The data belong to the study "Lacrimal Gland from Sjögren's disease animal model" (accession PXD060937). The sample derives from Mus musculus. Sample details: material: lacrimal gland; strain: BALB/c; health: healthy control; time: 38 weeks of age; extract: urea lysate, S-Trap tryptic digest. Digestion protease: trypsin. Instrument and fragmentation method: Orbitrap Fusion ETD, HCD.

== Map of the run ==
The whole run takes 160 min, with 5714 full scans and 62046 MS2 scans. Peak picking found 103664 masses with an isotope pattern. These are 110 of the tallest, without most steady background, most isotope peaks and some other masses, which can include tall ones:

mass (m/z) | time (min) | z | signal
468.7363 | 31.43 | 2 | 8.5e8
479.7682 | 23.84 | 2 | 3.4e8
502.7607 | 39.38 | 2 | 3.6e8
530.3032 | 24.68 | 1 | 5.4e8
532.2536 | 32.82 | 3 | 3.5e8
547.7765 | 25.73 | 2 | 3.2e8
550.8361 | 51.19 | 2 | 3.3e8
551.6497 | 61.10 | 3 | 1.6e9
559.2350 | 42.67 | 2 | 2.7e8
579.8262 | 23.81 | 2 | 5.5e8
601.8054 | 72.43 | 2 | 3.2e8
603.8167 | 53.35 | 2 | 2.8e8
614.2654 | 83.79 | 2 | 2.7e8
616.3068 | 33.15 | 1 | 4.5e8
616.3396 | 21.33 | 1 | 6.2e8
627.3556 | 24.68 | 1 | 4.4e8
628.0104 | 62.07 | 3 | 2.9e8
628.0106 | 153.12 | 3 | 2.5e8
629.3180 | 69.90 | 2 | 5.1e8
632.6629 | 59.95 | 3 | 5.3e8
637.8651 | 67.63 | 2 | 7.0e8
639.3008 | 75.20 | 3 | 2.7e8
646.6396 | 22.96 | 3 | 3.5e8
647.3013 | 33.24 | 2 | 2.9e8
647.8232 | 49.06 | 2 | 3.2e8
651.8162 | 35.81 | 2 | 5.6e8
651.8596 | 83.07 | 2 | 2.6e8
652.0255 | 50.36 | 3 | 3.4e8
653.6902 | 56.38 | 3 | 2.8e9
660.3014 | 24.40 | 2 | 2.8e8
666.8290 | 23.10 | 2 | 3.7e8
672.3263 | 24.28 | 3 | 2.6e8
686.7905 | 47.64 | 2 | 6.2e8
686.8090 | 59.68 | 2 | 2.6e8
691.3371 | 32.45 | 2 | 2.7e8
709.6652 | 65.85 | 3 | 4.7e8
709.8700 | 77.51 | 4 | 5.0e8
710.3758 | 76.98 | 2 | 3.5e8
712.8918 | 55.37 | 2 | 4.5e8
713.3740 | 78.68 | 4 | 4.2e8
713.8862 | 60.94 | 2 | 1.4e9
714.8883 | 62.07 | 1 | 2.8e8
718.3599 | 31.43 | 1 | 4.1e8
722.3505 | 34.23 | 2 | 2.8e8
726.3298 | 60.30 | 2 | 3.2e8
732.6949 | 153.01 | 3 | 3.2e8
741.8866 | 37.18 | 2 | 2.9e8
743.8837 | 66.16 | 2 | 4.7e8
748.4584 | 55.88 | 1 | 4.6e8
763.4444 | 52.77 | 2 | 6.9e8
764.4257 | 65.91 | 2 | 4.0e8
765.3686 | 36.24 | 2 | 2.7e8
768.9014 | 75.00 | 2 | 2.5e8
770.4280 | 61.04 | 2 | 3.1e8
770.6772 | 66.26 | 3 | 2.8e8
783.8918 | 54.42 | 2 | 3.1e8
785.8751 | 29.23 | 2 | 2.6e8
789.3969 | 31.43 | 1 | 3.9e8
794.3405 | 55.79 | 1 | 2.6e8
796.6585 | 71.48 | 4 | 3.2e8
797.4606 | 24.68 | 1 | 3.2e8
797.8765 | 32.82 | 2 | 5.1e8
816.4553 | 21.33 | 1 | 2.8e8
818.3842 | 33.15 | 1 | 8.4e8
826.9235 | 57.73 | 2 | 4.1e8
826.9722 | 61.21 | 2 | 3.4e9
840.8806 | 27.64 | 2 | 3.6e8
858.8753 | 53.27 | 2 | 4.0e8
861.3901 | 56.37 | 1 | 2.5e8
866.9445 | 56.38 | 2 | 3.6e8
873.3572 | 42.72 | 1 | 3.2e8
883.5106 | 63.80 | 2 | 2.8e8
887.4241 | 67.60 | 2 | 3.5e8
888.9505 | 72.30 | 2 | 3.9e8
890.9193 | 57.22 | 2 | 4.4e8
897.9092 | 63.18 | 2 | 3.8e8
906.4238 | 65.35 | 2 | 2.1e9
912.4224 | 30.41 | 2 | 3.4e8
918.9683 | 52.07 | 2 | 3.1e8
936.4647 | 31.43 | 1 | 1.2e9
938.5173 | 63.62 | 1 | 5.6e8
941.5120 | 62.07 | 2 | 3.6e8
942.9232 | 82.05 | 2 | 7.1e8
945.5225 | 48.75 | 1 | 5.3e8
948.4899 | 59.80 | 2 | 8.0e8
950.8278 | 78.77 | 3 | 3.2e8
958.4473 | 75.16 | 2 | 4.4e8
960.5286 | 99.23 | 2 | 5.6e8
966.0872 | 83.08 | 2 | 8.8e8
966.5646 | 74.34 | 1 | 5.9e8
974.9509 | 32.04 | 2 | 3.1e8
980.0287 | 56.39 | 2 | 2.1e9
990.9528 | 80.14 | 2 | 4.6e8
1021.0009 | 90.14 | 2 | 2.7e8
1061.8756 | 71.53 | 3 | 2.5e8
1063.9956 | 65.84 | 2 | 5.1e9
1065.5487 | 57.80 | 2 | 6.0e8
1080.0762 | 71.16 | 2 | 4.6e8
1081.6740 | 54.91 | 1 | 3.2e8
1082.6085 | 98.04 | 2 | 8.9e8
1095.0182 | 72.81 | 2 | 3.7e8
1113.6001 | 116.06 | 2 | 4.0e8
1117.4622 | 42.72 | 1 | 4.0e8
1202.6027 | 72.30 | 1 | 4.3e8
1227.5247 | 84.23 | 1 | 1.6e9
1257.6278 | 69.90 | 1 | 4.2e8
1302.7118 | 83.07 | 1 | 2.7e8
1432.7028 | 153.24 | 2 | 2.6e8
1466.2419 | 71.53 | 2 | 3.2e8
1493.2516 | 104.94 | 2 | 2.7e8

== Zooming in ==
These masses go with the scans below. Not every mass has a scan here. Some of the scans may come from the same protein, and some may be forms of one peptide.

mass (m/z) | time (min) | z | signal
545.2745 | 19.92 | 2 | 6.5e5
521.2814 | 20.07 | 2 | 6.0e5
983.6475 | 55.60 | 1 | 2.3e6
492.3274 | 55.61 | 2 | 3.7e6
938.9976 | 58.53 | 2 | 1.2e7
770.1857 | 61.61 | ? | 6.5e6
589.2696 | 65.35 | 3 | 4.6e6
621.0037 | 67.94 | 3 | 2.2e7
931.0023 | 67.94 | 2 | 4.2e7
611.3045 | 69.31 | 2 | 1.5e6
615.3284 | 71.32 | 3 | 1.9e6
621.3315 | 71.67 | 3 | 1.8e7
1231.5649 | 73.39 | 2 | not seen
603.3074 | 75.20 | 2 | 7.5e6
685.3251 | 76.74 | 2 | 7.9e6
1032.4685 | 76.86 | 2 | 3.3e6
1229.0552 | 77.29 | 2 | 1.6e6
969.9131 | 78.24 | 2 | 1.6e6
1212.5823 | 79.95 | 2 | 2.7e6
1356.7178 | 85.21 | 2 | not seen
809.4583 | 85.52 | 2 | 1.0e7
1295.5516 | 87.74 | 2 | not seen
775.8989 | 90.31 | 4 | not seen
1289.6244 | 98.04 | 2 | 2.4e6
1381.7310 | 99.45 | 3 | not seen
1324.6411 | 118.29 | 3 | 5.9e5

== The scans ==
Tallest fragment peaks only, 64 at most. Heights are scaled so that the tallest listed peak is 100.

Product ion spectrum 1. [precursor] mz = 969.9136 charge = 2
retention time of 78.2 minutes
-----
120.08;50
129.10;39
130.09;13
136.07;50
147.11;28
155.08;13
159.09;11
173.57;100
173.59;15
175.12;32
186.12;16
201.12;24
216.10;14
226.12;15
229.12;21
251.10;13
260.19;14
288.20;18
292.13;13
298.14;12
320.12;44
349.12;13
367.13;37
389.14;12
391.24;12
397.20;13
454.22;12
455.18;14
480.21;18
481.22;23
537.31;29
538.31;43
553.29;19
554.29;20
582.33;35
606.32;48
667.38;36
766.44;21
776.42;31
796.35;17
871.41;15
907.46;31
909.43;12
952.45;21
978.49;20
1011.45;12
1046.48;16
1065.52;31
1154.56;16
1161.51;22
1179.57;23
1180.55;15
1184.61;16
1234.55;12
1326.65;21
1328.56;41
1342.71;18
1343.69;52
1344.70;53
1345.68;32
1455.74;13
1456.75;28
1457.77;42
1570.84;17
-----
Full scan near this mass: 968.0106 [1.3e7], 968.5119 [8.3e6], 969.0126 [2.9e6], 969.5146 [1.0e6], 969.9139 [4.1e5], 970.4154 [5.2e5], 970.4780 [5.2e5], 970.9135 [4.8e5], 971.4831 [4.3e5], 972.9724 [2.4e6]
Assigned peaks:
120.08  imm. F
136.07  imm. Y
606.32  y5
320.12  b3
1328.56  y12
129.10  y1-H2O
1065.52  y10
776.42  y7
907.46  y8
147.11  y1
1179.57  y11
978.49  y9
260.19  y2
130.09  y1-NH3
292.13  a3
391.24  y3
Match: FGDYQC[Methylthio]NSAMGISQMLK
Estimated probability: 99%
Protein: Arginine--tRNA ligase, cytoplasmic (Rars1, Q9D0I9)

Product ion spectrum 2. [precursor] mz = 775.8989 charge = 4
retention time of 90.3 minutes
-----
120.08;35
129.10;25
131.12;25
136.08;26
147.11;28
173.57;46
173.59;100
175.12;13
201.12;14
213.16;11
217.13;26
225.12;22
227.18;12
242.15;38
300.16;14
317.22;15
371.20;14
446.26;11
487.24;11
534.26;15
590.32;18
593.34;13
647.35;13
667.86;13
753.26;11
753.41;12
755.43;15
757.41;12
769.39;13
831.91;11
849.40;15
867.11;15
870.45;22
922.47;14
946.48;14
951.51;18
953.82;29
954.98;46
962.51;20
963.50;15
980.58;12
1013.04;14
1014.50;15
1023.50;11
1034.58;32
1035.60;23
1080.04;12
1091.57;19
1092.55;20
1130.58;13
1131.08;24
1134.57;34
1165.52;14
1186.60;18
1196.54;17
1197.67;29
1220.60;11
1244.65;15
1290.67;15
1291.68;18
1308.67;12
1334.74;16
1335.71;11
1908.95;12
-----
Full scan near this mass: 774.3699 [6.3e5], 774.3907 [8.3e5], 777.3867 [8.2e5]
Assigned peaks:
954.98  y17^2+
242.15  b2
120.08  imm. F
1034.58  y9
953.82  y25^3+
1197.67  y10
147.11  y1
136.08  imm. Y
129.10  y1-H2O
1131.08  y20^2+ isotope
225.12  b2-NH3
590.32  y10-H2O^2+
1334.74  y11
1014.50  y18-H2O^2+
317.22  y3
946.48  y17-NH3^2+
300.16  int(EGL)
1130.58  y20^2+
667.86  y11^2+
593.34  y5
1080.04  y19^2+
1908.95  y17
1023.50  y18^2+
487.24  int(PFQN)
446.26  y4
Match: IQPFQNLTLHPAC[Methylthio]SGLHYSLQLFEGLK
Estimated probability: 90%
Protein: Branched-chain-amino-acid aminotransferase, mitochondrial (Bcat2, O35855)

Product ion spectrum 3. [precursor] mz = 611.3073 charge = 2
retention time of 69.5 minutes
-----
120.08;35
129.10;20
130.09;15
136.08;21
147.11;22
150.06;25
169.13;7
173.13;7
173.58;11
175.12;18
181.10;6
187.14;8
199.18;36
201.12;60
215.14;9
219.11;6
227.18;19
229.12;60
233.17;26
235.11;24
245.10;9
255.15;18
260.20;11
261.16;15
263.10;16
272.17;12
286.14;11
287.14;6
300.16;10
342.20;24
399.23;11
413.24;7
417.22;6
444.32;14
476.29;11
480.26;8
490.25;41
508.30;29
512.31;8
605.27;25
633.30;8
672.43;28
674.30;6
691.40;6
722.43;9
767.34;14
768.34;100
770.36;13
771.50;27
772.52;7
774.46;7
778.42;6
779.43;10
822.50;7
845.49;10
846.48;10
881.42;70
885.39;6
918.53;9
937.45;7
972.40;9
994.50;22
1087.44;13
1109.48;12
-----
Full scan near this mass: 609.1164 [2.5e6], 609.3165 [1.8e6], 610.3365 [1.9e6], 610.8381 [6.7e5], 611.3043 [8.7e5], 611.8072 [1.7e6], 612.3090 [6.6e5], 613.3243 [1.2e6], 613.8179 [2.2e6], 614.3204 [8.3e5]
Assigned peaks:
508.30  y9^2+
672.43  y6
771.50  y7
147.11  y1
129.10  y1-H2O
130.09  y1-NH3
444.32  y4
260.20  y2
476.29  y9-CH4SO^2+
918.53  y8
Match: C[Methylthio]GPM[Oxidation]VLDALIK
Estimated probability: 90%
Protein: Succinate dehydrogenase [ubiquinone] iron-sulfur subunit, mitochondrial (Sdhb, Q9CQA3)
Likely interfering peptide: DLLIYDSMPR, charge 2, m/z 611.81; its peaks: y1 175.12, b2 229.12, y2 272.17, b3 342.20, y4 490.25, y5 605.27, y6 768.34, y7 881.42, y8 994.50

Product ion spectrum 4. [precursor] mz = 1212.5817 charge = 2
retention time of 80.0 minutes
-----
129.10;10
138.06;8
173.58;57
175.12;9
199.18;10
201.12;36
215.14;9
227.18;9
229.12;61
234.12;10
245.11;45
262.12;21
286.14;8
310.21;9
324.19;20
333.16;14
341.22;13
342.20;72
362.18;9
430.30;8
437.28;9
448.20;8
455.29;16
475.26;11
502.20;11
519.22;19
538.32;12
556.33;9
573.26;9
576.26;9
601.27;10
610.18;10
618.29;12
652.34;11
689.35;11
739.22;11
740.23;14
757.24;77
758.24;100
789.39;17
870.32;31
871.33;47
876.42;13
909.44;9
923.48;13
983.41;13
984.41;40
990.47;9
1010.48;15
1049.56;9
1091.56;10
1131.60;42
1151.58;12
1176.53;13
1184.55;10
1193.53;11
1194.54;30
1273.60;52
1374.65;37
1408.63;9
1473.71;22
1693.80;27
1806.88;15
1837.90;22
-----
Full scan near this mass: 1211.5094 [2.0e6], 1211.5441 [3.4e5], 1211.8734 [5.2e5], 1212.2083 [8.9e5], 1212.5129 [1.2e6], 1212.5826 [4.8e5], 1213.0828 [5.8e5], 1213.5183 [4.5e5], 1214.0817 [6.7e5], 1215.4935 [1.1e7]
Assigned peaks:
342.20  int(EVL)
1273.60  y11
1374.65  y12
201.12  y2-NH3
1693.80  y15
1473.71  y13
262.12  b2
324.19  int(EVL-H2O)
519.22  b5
789.39  y7
1806.88  y16
333.16  b3
876.42  y8
1151.58  b11
618.29  b6
502.20  b5-NH3
652.34  y6
234.12  a2
129.10  y1-H2O
601.27  b6-NH3
990.47  y9
286.14  int(GEV)
Match: NFAGEVLGYVTPWNSHGYDVAK
Estimated probability: 99%
Protein: Chitinase domain-containing protein 1 (Chid1, Q922Q9)

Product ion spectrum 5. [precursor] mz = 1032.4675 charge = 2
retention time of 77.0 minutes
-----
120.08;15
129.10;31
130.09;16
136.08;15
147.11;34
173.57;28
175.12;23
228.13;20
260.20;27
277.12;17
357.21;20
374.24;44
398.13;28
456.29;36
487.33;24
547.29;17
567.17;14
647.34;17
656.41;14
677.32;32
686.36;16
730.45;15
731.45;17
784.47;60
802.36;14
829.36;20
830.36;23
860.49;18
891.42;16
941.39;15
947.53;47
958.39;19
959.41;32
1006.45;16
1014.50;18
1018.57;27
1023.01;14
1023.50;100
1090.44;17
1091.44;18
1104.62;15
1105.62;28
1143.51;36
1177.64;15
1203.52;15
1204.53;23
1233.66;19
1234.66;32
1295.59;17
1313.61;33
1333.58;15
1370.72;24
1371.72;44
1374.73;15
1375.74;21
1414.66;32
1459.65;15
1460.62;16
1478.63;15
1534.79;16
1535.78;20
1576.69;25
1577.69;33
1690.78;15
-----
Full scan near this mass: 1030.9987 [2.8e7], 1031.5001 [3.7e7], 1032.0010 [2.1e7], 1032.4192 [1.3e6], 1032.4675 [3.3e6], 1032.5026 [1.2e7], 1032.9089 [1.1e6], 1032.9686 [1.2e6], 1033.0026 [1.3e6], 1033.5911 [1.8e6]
Assigned peaks:
1143.51  y9
1313.61  y11
677.32  y5
1414.66  y12
175.12  y1
1295.59  y11-H2O
1006.45  y8
891.42  y7
120.08  imm. F
Match: EMFEITGLHDVDQGWMR
Estimated probability: 90%
Protein: Chitinase domain-containing protein 1 (Chid1, Q922Q9)

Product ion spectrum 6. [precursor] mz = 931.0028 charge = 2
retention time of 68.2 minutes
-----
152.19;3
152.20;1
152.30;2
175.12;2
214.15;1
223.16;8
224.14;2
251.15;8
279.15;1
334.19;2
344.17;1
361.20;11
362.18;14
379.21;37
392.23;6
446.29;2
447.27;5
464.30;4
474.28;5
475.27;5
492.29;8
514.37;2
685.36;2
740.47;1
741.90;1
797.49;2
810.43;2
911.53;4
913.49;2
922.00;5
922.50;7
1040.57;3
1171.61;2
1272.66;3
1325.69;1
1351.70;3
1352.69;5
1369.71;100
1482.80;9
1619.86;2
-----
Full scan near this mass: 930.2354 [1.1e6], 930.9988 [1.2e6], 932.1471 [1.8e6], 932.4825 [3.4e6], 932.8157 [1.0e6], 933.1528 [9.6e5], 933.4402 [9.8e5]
Assigned peaks:
1369.71  y12
379.21  b3
362.18  b3-NH3
361.20  b3-H2O
1482.80  y13
492.29  b4
223.16  int(LH-CO)
251.15  int(LH)
922.50  prec-NH3^2+
474.28  b4-H2O
922.00  prec-H2O^2+
475.27  b4-NH3
1352.69  y12-NH3
911.53  y8
464.30  a4
1351.70  y12-H2O
1272.66  y11
1040.57  y9
797.49  y7
514.37  y4
1171.61  y10
1619.86  y14
810.43  y14^2+
685.36  y12^2+
175.12  y1
224.14  b2-H2O
214.15  a2
741.90  y13^2+
740.47  y6
Match: QLHIPTMENGPELILR
Estimated probability: 99%
Protein: Branched-chain-amino-acid aminotransferase, mitochondrial (Bcat2, O35855)

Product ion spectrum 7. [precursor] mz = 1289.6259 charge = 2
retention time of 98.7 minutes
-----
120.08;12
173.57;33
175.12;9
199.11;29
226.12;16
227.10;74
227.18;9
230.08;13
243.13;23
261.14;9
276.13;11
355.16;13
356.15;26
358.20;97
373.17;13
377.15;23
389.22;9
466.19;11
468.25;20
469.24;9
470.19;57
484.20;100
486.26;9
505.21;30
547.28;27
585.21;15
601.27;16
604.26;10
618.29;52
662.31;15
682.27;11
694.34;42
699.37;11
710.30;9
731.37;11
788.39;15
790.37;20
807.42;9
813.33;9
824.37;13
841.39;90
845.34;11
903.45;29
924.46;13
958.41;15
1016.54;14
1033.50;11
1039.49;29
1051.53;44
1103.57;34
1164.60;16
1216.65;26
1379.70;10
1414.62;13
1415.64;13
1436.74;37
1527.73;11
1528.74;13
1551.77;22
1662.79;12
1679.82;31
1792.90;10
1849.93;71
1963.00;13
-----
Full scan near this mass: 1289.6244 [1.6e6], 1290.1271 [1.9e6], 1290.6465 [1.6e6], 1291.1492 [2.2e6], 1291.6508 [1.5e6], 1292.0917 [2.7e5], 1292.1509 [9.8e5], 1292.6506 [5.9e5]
Assigned peaks:
484.20  int(PEEQ)
358.20  y3
841.39  y7
470.19  int(DPQE)
1051.53  y9
694.34  int(PLPEEQ)
1039.49  b9
356.15  int(PEE)
243.13  y2-H2O
468.25  y4-H2O
1164.60  y10
1528.74  b13 isotope
355.16  int(PQE)
824.37  y7-NH3
924.46  b8
1527.73  b13
682.27  int(PQEDPD)
699.37  int(PDYLPL)
227.18  b2
710.30  int(PEEQPE)
261.14  y2
486.26  y4
Match: LLLDDPQEDPDYLPLPEEQPEL
Estimated probability: 90%
Protein: Derlin-3 (Derl3, Q9D8K3)

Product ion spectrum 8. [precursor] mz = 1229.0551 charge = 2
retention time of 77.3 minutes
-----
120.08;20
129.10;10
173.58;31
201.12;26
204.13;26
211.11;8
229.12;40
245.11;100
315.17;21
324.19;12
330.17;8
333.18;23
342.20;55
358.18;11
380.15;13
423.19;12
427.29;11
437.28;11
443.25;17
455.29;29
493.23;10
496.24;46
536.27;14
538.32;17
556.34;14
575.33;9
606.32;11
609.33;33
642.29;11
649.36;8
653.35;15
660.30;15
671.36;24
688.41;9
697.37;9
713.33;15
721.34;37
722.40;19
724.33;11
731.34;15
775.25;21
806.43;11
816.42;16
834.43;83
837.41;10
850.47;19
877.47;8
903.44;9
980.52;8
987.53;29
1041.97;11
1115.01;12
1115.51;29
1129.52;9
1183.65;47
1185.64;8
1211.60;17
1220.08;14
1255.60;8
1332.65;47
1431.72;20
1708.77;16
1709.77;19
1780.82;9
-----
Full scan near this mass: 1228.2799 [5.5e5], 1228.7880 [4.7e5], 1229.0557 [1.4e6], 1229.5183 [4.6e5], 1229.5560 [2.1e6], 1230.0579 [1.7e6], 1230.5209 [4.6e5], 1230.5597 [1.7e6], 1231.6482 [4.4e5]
Assigned peaks:
1183.65  y10
1332.65  y11
496.24  y4
229.12  b2
609.33  y5
1115.51  y20^2+ isotope
987.53  y8
204.13  y2
201.12  a2
333.18  y3
315.17  y3-H2O
120.08  imm. F
1431.72  y12
722.40  y6
1709.77  y14 isotope
850.47  y7
1708.77  y14
731.34  b8-H2O
660.30  b7-H2O
1115.01  y20^2+
358.18  b3-H2O
129.10  y1-H2O
575.33  int(PVHQI)
688.41  int(PVHQIL)
211.11  b2-H2O
Match: EVFGSGTAC[Methylthio]QVC[Methylthio]PVHQILYEGK
Estimated probability: 99%
Protein: Branched-chain-amino-acid aminotransferase, mitochondrial (Bcat2, O35855)

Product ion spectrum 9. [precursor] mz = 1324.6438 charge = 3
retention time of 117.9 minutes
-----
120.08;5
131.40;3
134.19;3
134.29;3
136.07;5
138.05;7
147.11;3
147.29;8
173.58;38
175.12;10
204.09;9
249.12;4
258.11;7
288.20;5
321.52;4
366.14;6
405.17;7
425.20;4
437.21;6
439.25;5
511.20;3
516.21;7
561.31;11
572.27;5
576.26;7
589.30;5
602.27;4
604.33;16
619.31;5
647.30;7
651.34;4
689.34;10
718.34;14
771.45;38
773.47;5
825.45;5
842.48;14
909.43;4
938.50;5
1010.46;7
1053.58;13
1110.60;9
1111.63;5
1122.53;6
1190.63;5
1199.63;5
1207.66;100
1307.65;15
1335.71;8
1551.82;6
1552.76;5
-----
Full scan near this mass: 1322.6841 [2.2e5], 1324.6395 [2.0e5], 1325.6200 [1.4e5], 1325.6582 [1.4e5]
Assigned peaks:
1207.66  y11
771.45  y6
604.33  y11^2+
842.48  y7
718.34  b6
1053.58  y9
561.31  y4
175.12  y1
1110.60  y10
1335.71  y12
516.21  b4-H2O
258.11  int(EQ)
405.17  int(FEQ)
647.30  b5
437.21  int(PGPNA)
619.31  a5
439.25  int(PILD)
1190.63  y11-NH3
120.08  imm. F
288.20  y2
825.45  y7-NH3
136.07  imm. Y
249.12  a2
Match: EFEQLAPILDGFSLMTYDYSTSQQPGPNAPLSWIR
Estimated probability: 90%
Protein: Chitinase domain-containing protein 1 (Chid1, Q922Q9)

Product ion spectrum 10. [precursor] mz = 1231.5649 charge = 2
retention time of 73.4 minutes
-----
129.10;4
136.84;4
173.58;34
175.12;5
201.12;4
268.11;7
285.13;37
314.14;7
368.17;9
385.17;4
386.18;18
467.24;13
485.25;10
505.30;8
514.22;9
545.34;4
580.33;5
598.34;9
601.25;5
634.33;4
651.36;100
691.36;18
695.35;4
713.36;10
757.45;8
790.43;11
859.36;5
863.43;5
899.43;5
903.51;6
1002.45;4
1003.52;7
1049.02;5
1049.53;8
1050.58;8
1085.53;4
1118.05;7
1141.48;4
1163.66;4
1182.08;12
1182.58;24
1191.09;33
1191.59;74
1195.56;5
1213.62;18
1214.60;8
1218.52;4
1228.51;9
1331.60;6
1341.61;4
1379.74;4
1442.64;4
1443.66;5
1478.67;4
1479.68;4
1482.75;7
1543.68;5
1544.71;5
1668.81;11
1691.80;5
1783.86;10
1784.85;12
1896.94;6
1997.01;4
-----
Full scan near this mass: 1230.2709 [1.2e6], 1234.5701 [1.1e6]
Assigned peaks:
651.36  y6
1228.51  y11
1543.68  y14
863.43  y8
175.12  y1
1443.66  y13 isotope
1442.64  y13
1141.48  y10
634.33  y6-NH3
1341.61  y12
Match: GIPSEAESFTTLSC[Methylthio]EPDPPNAPR as its M+1 isotope
Estimated probability: 85%
Protein: Fibronectin type-III domain-containing protein 3A (Fndc3a, Q8BX90)

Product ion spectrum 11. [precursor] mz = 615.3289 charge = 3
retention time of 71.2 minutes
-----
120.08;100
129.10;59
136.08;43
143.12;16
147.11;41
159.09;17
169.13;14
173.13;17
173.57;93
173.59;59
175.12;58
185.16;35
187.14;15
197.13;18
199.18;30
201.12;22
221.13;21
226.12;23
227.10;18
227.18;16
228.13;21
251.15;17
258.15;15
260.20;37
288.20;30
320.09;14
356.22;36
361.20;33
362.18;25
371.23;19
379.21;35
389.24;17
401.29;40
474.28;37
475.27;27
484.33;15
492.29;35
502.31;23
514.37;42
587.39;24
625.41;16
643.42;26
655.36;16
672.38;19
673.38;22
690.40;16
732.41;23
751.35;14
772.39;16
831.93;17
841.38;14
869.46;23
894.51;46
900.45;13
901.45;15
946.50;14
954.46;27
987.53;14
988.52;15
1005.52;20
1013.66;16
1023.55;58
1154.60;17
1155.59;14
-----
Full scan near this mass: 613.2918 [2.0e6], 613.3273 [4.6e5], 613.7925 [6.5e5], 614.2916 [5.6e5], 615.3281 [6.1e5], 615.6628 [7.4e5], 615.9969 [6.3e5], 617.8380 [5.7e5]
Compared with scan 6, the neutral mass is about 17.03 Da lighter. Recurring here: scan 6's y1 and y4. Shifted by that mass: that scan's b3 to 362.18, b4 to 475.27.
Assigned peaks:
175.12  y1
1023.55  y9-NH3
894.51  y8-NH3
514.37  y4
401.29  y3
356.22  int(ELI)
288.20  y2
475.27  b4
643.42  y5
362.18  b3
673.38  b6
197.13  a2
1154.60  y10-NH3
625.41  y5-H2O
655.36  b6-H2O
Match: [Gln->pyro-Glu]-QLHIPTMENGPELILR
Estimated probability: 99%
Protein: Branched-chain-amino-acid aminotransferase, mitochondrial (Bcat2, O35855)

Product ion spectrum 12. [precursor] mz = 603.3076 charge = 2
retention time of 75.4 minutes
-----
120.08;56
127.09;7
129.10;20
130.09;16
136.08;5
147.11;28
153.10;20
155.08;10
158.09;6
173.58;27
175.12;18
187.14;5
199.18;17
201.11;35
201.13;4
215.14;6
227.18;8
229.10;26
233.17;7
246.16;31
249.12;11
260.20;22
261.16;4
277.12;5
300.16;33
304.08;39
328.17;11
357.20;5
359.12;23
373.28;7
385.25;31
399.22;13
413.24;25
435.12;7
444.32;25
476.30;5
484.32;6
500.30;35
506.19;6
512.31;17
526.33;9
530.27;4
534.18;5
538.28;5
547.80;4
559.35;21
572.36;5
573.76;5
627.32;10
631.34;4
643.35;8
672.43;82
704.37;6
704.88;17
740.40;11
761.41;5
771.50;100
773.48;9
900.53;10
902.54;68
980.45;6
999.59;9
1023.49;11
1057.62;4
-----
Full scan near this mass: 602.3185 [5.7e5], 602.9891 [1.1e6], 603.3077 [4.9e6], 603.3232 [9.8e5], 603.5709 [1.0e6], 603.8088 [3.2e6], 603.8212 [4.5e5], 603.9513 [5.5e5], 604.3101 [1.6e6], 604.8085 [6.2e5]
Compared with scan 3, the neutral mass is about 16.00 Da lighter. The peaks in common include that scan's y1, y2, y4, y6 and y7. Moved by the same mass, divided by the ion's charge: that scan's y8 to 902.54, y9^2+ to 500.30.
Assigned peaks:
771.50  y7
672.43  y6
902.54  y8
304.08  b3
500.30  y9^2+
201.11  int(PM-CO)
300.16  int(LDA)
147.11  y1
229.10  int(PM)
444.32  y4
413.24  int(LDAL)
260.20  y2
559.35  y5
129.10  y1-H2O
199.18  int(LI-CO)
130.09  y1-NH3
399.22  int(VLDA)
155.08  int(GP)
627.32  int(PMVLDA)
999.59  y9
227.18  int(LI)
435.12  b4
373.28  y3
127.09  int(GP-CO)
506.19  a5
534.18  b5
Match: C[Methylthio]GPMVLDALIK
Estimated probability: 99%
Protein: Succinate dehydrogenase [ubiquinone] iron-sulfur subunit, mitochondrial (Sdhb, Q9CQA3)

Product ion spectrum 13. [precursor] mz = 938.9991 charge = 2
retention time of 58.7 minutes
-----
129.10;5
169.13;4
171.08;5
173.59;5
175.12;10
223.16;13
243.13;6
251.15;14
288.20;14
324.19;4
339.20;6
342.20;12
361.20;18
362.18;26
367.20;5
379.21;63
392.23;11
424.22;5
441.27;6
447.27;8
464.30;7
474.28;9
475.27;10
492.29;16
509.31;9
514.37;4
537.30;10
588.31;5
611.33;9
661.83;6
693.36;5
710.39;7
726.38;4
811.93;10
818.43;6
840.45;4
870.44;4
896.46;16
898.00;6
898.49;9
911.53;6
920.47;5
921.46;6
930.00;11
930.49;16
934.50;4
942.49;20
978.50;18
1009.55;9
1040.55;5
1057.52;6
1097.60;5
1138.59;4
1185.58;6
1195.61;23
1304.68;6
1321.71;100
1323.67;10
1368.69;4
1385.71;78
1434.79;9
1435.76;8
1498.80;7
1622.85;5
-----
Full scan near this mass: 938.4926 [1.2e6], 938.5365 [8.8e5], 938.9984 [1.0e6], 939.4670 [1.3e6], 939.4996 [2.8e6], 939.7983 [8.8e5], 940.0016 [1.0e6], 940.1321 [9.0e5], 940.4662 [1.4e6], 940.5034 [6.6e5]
Compared with scan 6, the neutral mass is about 15.99 Da heavier. The peaks in common include that scan's b3, b4, y1, y4 and y8. Shifted by that mass, divided by the ion's charge: that scan's y12 to 1385.71, y12^2+ to 693.36, y13 to 1498.80, y14^2+ to 818.43.
Assigned peaks:
1321.71  y12-CH4SO
1385.71  y12
379.21  b3
362.18  b3-NH3
361.20  b3-H2O
492.29  b4
930.49  prec-NH3^2+
288.20  y2
930.00  prec-H2O^2+
475.27  b4-NH3
175.12  y1
1434.79  y13-CH4SO
474.28  b4-H2O
464.30  a4
1498.80  y13
818.43  y14^2+
911.53  y8
693.36  y12^2+
1368.69  y12-NH3
514.37  y4
Match: QLHIPTM[Oxidation]ENGPELILR
Estimated probability: 90%
Protein: Branched-chain-amino-acid aminotransferase, mitochondrial (Bcat2, O35855)

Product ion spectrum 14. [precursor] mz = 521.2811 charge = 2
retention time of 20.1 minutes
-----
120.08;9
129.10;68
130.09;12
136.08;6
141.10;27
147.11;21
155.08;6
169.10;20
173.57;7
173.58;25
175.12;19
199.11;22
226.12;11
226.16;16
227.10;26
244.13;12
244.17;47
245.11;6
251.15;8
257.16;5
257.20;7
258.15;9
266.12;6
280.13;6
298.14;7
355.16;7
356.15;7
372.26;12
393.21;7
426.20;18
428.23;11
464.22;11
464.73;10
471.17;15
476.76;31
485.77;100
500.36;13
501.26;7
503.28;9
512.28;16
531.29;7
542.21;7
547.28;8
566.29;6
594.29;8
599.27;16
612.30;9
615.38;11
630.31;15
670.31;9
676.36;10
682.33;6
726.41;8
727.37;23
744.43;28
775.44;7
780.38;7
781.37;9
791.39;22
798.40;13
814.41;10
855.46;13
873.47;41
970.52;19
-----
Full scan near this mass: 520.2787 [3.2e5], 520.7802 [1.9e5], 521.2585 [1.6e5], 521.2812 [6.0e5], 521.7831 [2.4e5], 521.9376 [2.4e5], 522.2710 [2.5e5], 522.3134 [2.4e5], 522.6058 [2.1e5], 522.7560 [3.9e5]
Assigned peaks: no ion series assigned
Match: unassigned

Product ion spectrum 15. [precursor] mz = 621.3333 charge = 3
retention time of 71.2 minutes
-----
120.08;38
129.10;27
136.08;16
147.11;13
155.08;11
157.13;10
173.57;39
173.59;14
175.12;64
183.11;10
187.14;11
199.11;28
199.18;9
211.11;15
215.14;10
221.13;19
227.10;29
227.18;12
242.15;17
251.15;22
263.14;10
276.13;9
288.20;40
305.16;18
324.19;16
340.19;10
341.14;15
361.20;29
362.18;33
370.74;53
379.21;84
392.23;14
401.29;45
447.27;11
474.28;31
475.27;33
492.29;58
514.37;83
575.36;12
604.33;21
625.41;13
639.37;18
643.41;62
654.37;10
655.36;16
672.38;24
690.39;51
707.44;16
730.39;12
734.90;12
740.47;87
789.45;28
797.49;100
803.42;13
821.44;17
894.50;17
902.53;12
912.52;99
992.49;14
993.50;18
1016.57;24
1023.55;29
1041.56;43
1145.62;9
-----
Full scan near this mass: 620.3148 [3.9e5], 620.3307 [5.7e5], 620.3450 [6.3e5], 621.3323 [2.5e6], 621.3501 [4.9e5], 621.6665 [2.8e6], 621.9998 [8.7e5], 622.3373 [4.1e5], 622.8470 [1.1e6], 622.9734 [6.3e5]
Compared with scan 6, the neutral mass is about 0.99 Da heavier. Recurring here: that scan's b3, b4, y1, y4, y6 and y7. Moved by the same mass: that scan's y8 to 912.52, y9 to 1041.56.
Assigned peaks:
797.49  y7
912.52  y8
740.47  y6
379.21  b3
514.37  y4
175.12  y1
643.41  y5
492.29  b4
370.74  y6^2+
690.39  b6
401.29  y3
1041.56  y9
288.20  y2
475.27  b4-NH3
362.18  b3-NH3
474.28  b4-H2O
227.10  int(PE)
1023.55  y9-H2O
361.20  b3-H2O
199.11  int(PT)
672.38  b6-H2O
251.15  int(LH)
242.15  b2
821.44  b7
894.50  y8-H2O
625.41  y5-H2O
803.42  b7-H2O
227.18  int(LI)
155.08  int(GP)
340.19  int(PEL)
199.18  int(LI-CO)
Match: QLHIPTMEN[Deamidated]GPELILR
Estimated probability: 99%
Protein: Branched-chain-amino-acid aminotransferase, mitochondrial (Bcat2, O35855)

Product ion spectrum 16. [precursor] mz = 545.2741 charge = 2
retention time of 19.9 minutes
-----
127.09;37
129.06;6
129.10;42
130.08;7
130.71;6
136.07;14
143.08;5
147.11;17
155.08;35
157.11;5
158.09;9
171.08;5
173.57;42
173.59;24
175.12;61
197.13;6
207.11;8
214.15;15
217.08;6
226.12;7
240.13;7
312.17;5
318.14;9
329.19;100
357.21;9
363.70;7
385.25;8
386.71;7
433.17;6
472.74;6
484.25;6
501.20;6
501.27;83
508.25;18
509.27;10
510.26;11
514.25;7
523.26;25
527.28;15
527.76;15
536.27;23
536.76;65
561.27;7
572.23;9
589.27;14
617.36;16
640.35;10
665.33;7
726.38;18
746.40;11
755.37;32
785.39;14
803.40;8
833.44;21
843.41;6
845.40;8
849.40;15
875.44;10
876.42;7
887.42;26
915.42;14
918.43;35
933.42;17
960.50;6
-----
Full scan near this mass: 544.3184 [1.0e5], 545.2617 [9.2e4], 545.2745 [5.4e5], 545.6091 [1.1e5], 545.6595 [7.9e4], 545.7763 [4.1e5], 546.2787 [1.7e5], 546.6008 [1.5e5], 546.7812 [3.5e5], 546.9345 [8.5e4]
Assigned peaks:
329.19  y6^2+
501.27  y5
536.76  prec-NH3^2+
175.12  y1
127.09  a2
155.08  b2
918.43  y8-NH3
755.37  y7-NH3
887.42  a9
536.27  prec-H2O^2+
508.25  y9-NH3^2+
589.27  b5
915.42  b9
136.07  imm. Y
640.35  y6-NH3
572.23  b5-NH3
158.09  y1-NH3
318.14  b3
561.27  a5
386.71  y7^2+
484.25  y5-NH3
433.17  b4
157.11  y1-H2O
Match: GPYDRPGTAR
Estimated probability: 99%
Protein: Heterogeneous nuclear ribonucleoprotein F (Hnrnpf, Q9Z2X1)

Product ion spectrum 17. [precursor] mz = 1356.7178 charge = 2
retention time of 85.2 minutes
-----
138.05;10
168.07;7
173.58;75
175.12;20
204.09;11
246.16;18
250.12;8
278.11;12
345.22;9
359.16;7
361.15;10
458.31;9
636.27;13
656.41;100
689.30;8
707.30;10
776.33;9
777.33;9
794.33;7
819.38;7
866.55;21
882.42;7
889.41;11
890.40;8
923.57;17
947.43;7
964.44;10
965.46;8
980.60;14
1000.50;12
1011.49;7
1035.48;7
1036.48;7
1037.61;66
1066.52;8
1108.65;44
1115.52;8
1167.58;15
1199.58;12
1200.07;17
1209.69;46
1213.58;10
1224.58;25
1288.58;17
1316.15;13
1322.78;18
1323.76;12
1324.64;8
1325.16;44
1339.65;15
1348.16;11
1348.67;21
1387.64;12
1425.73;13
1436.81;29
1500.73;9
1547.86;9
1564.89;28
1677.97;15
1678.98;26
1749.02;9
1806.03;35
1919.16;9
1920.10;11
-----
Assigned peaks:
656.41  y6
1037.61  y11
1209.69  y13
1108.65  y12
1806.03  y19
1436.81  y15
1564.89  y16
1678.98  y17 isotope
866.55  y8
175.12  y1
1322.78  y14
246.16  y2
923.57  y9
1677.97  y17
980.60  y10
636.27  b5
278.11  b2
889.41  b8-H2O
361.15  b3-H2O
964.44  b9
707.30  b6
345.22  y3
1547.86  y16-NH3
1749.02  y18
458.31  y4
776.33  b7-H2O
890.40  b8-NH3
250.12  a2
359.16  int(TQE)
794.33  b7
1035.48  b10
Match: NYTQEASLGALQNLTAGGGPIPTLVAR
Estimated probability: 99%
Protein: Plakophilin-2 (Pkp2, Q9CQ73)

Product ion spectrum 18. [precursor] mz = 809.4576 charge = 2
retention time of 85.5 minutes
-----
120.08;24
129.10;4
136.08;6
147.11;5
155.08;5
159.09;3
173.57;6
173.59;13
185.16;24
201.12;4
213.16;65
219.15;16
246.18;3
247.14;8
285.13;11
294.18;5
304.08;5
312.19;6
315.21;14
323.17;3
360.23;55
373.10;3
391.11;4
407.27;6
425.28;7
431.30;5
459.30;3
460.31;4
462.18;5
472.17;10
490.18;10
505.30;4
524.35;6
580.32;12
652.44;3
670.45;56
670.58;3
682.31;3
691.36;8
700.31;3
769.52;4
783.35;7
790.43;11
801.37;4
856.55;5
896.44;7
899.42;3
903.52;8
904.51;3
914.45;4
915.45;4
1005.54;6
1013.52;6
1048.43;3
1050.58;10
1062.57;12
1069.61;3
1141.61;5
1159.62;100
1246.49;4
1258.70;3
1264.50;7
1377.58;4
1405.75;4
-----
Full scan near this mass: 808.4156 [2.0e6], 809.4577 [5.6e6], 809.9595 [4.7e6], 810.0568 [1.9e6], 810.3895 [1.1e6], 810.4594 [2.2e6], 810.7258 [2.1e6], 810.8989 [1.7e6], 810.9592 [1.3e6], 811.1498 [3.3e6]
Assigned peaks:
1159.62  y11
213.16  b2
670.45  y6
360.23  b3
185.16  a2
120.08  imm. F
219.15  int(VF-CO)
580.32  y11^2+
1062.57  y10
490.18  int(PGC[Methylthio]SV)
247.14  int(VF)
425.28  int(PLTI)
524.35  int(PLTIV)
312.19  int(PLT)
1005.54  y9
155.08  int(PG)
856.55  y8
431.30  a4
147.11  y1
1141.61  y11-H2O
304.08  int(PGC[Methylthio])
294.18  int(PLT-H2O)
129.10  y1-H2O
460.31  y4
1405.75  y13
391.11  int(PGC[Methylthio]S)
769.52  y7
459.30  b4
246.18  y2
1258.70  y12
652.44  y6-H2O
Match: IVFVPGC[Methylthio]SVPLTIVK
Estimated probability: 99%
Protein: Arginine--tRNA ligase, cytoplasmic (Rars1, Q9D0I9)

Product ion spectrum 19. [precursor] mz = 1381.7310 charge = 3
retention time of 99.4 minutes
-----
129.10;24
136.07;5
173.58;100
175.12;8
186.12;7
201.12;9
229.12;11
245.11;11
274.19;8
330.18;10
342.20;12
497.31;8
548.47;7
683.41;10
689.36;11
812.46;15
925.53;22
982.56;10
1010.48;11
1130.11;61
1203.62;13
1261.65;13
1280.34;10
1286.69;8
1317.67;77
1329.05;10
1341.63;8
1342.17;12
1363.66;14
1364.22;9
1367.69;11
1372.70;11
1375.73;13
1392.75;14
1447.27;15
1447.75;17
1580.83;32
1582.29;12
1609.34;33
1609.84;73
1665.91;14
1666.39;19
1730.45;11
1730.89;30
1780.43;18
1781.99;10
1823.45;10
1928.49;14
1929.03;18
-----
Assigned peaks:
1609.84  y30^2+ isotope
1130.11  y20^2+
1609.34  y30^2+
1580.83  y29^2+
925.53  b9
812.46  b8
1447.27  y26^2+
1392.75  y12
1928.49  y36^2+
1261.65  y11-H2O
1375.73  b27^2+
342.20  b7^2+
1823.45  y34^2+
683.41  b7
982.56  b10
175.12  y1
497.31  b5
136.07  imm. Y
Match: TGKPLSVELGPGIMGAIFDGIQRPLSDISSQTQSIYIPR as its M+1 isotope
Estimated probability: 65%
Next best: TGKPLSVELGPGIMGAIFDGIQ[Deamidated]RPLSDISSQTQSIYIPR [5%]
Either deamidation, or the instrument picked a heavier isotope.
Protein: V-type proton ATPase catalytic subunit A (Atp6v1a, P50516), if the peptide is right

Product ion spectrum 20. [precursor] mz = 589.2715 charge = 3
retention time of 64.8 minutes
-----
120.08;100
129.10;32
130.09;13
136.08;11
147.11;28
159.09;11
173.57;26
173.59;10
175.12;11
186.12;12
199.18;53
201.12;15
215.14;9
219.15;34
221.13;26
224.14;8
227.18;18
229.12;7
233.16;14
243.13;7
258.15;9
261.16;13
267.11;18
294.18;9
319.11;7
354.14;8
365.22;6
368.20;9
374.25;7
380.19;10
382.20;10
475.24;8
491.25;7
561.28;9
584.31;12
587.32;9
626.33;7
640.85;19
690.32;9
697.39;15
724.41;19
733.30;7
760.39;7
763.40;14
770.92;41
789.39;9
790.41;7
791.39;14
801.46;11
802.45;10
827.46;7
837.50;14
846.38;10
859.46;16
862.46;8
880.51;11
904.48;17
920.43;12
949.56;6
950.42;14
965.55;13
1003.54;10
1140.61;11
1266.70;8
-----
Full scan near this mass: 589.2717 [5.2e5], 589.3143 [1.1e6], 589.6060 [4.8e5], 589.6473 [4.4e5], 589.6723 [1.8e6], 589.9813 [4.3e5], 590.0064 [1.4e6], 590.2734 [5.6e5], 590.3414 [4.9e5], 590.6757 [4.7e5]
Assigned peaks:
120.08  imm. F
129.10  y1-H2O
147.11  y1
221.13  a2
261.16  y2
130.09  y1-NH3
920.43  y7
159.09  imm. W
846.38  b7
690.32  y5
789.39  y6
561.28  y4
475.24  int(MLMV)
354.14  int(TDH)
733.30  b6
Match: TFTDHMLMVEWNNK
Estimated probability: 99%
Protein: Branched-chain-amino-acid aminotransferase, mitochondrial (Bcat2, O35855)

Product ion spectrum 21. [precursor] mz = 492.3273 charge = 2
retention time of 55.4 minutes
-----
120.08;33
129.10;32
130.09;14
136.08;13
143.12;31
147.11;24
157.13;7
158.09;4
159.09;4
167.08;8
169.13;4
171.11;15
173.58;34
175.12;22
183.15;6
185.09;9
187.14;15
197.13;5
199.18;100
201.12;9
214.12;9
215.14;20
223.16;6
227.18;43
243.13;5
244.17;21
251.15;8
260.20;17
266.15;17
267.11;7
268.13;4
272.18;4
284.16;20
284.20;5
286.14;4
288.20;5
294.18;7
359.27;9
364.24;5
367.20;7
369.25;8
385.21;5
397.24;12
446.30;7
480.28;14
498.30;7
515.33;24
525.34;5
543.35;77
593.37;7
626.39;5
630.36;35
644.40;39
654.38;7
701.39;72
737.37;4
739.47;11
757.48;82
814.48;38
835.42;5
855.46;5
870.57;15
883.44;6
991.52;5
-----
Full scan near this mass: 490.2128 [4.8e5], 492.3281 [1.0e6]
Assigned peaks:
199.18  a2
757.48  y7
543.35  y5
227.18  b2
644.40  y6
129.10  y1-H2O
147.11  y1
284.16  int(PSV)
215.14  y4-NH3^2+
260.20  y2
266.15  int(PSV-H2O)
870.57  y8
130.09  y1-NH3
397.24  int(PSVL)
739.47  y7-H2O
185.09  int(PS)
359.27  y3
167.08  int(PS-H2O)
446.30  y4
385.21  int(TPSV)
626.39  y6-H2O
525.34  y5-H2O
286.14  int(TPS)
272.18  y5^2+
268.13  int(TPS-H2O)
Match: LLLTPSVLK
Estimated probability: 99%
Protein: Derlin-3 (Derl3, Q9D8K3)

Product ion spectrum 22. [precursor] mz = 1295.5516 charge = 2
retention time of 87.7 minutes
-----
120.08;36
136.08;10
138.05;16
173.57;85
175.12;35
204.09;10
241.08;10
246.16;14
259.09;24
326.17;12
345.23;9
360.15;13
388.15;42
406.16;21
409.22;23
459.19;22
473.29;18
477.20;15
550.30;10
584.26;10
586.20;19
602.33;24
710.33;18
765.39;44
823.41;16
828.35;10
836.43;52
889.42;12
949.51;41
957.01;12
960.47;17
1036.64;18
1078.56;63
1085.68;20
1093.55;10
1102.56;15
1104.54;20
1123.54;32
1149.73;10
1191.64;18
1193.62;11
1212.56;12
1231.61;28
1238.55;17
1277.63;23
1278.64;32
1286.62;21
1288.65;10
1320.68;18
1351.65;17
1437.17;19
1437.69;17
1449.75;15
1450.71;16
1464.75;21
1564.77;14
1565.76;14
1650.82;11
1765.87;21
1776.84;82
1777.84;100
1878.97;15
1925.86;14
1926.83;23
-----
Assigned peaks:
1777.84  y15 isotope
1776.84  y15
1078.56  y9
836.43  y7
765.39  y6
388.15  b3-H2O
949.51  y8
120.08  imm. F
175.12  y1
602.33  y5
259.09  b2
459.19  b4-H2O
406.16  b3
586.20  int(PDDEE)
1191.64  y10
1320.68  y11
473.29  y4
477.20  b4
1564.77  y13
1925.86  y16
246.16  y2
241.08  b2-H2O
136.08  imm. Y
345.23  y3
Match: EEFASTC[Methylthio]PDDEEIELAYEQVAR
Estimated probability: 99%
Protein: Chloride intracellular channel protein 1 (Clic1, Q9Z1Q5)
Likely interfering peptide: GENSPVEINSVLLDYHLWDYAR, charge 2, m/z 1295.63; its peaks: y3 409.22, y5 710.33, y6 823.41, y7 960.47, y8 1123.54, y10 1351.65

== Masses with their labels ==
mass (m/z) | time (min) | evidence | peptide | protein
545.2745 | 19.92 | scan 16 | GPYDRPGTAR | Hnrnpf
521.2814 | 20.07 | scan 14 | not assigned | -
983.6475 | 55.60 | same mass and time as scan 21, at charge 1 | LLLTPSVLK | Derl3
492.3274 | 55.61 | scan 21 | LLLTPSVLK | Derl3
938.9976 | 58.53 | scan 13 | QLHIPTM[Oxidation]ENGPELILR | Bcat2
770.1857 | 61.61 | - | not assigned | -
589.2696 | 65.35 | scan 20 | TFTDHMLMVEWNNK | Bcat2
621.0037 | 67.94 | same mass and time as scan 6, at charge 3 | QLHIPTMENGPELILR | Bcat2
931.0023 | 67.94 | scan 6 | QLHIPTMENGPELILR | Bcat2
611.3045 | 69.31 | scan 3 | C[Methylthio]GPM[Oxidation]VLDALIK | Sdhb
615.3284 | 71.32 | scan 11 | [Gln->pyro-Glu]-QLHIPTMENGPELILR | Bcat2
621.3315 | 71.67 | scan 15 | QLHIPTMEN[Deamidated]GPELILR | Bcat2
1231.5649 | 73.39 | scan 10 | GIPSEAESFTTLSC[Methylthio]EPDPPNAPR as its M+1 isotope | Fndc3a
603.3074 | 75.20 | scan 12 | C[Methylthio]GPMVLDALIK | Sdhb
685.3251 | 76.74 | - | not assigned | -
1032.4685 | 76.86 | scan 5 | EMFEITGLHDVDQGWMR | Chid1
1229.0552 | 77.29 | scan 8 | EVFGSGTAC[Methylthio]QVC[Methylthio]PVHQILYEGK | Bcat2
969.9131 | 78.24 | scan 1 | FGDYQC[Methylthio]NSAMGISQMLK | Rars1
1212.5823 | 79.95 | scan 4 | NFAGEVLGYVTPWNSHGYDVAK | Chid1
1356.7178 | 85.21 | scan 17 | NYTQEASLGALQNLTAGGGPIPTLVAR | Pkp2
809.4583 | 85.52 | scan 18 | IVFVPGC[Methylthio]SVPLTIVK | Rars1
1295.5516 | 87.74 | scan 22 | EEFASTC[Methylthio]PDDEEIELAYEQVAR | Clic1
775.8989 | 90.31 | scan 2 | IQPFQNLTLHPAC[Methylthio]SGLHYSLQLFEGLK | Bcat2
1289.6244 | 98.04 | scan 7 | LLLDDPQEDPDYLPLPEEQPEL | Derl3
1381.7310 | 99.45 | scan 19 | TGKPLSVELGPGIMGAIFDGIQRPLSDISSQTQSIYIPR as its M+1 isotope (uncertain) | Atp6v1a, if the peptide is right
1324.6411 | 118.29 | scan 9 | EFEQLAPILDGFSLMTYDYSTSQQPGPNAPLSWIR | Chid1

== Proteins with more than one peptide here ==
- Scans 1 and 18: 2 peptides of Arginine--tRNA ligase, cytoplasmic (Rars1, Q9D0I9). These scans cover residues 110-126 and 363-377 of its 660 residues.
- Scans 2, 6, 8, 11, 13, 15 and 20: 4 peptides of Branched-chain-amino-acid aminotransferase, mitochondrial (Bcat2, O35855). These scans cover residues 60-73, 81-107 and 335-372 of its 393 residues.
- Scans 4, 5 and 9: 3 peptides of Chitinase domain-containing protein 1 (Chid1, Q922Q9). These scans cover residues 76-97, 119-135 and 245-279 of its 393 residues.
- Scans 7 and 21: 2 peptides of Derlin-3 (Derl3, Q9D8K3). These scans cover residues 198-228 of its 228 residues.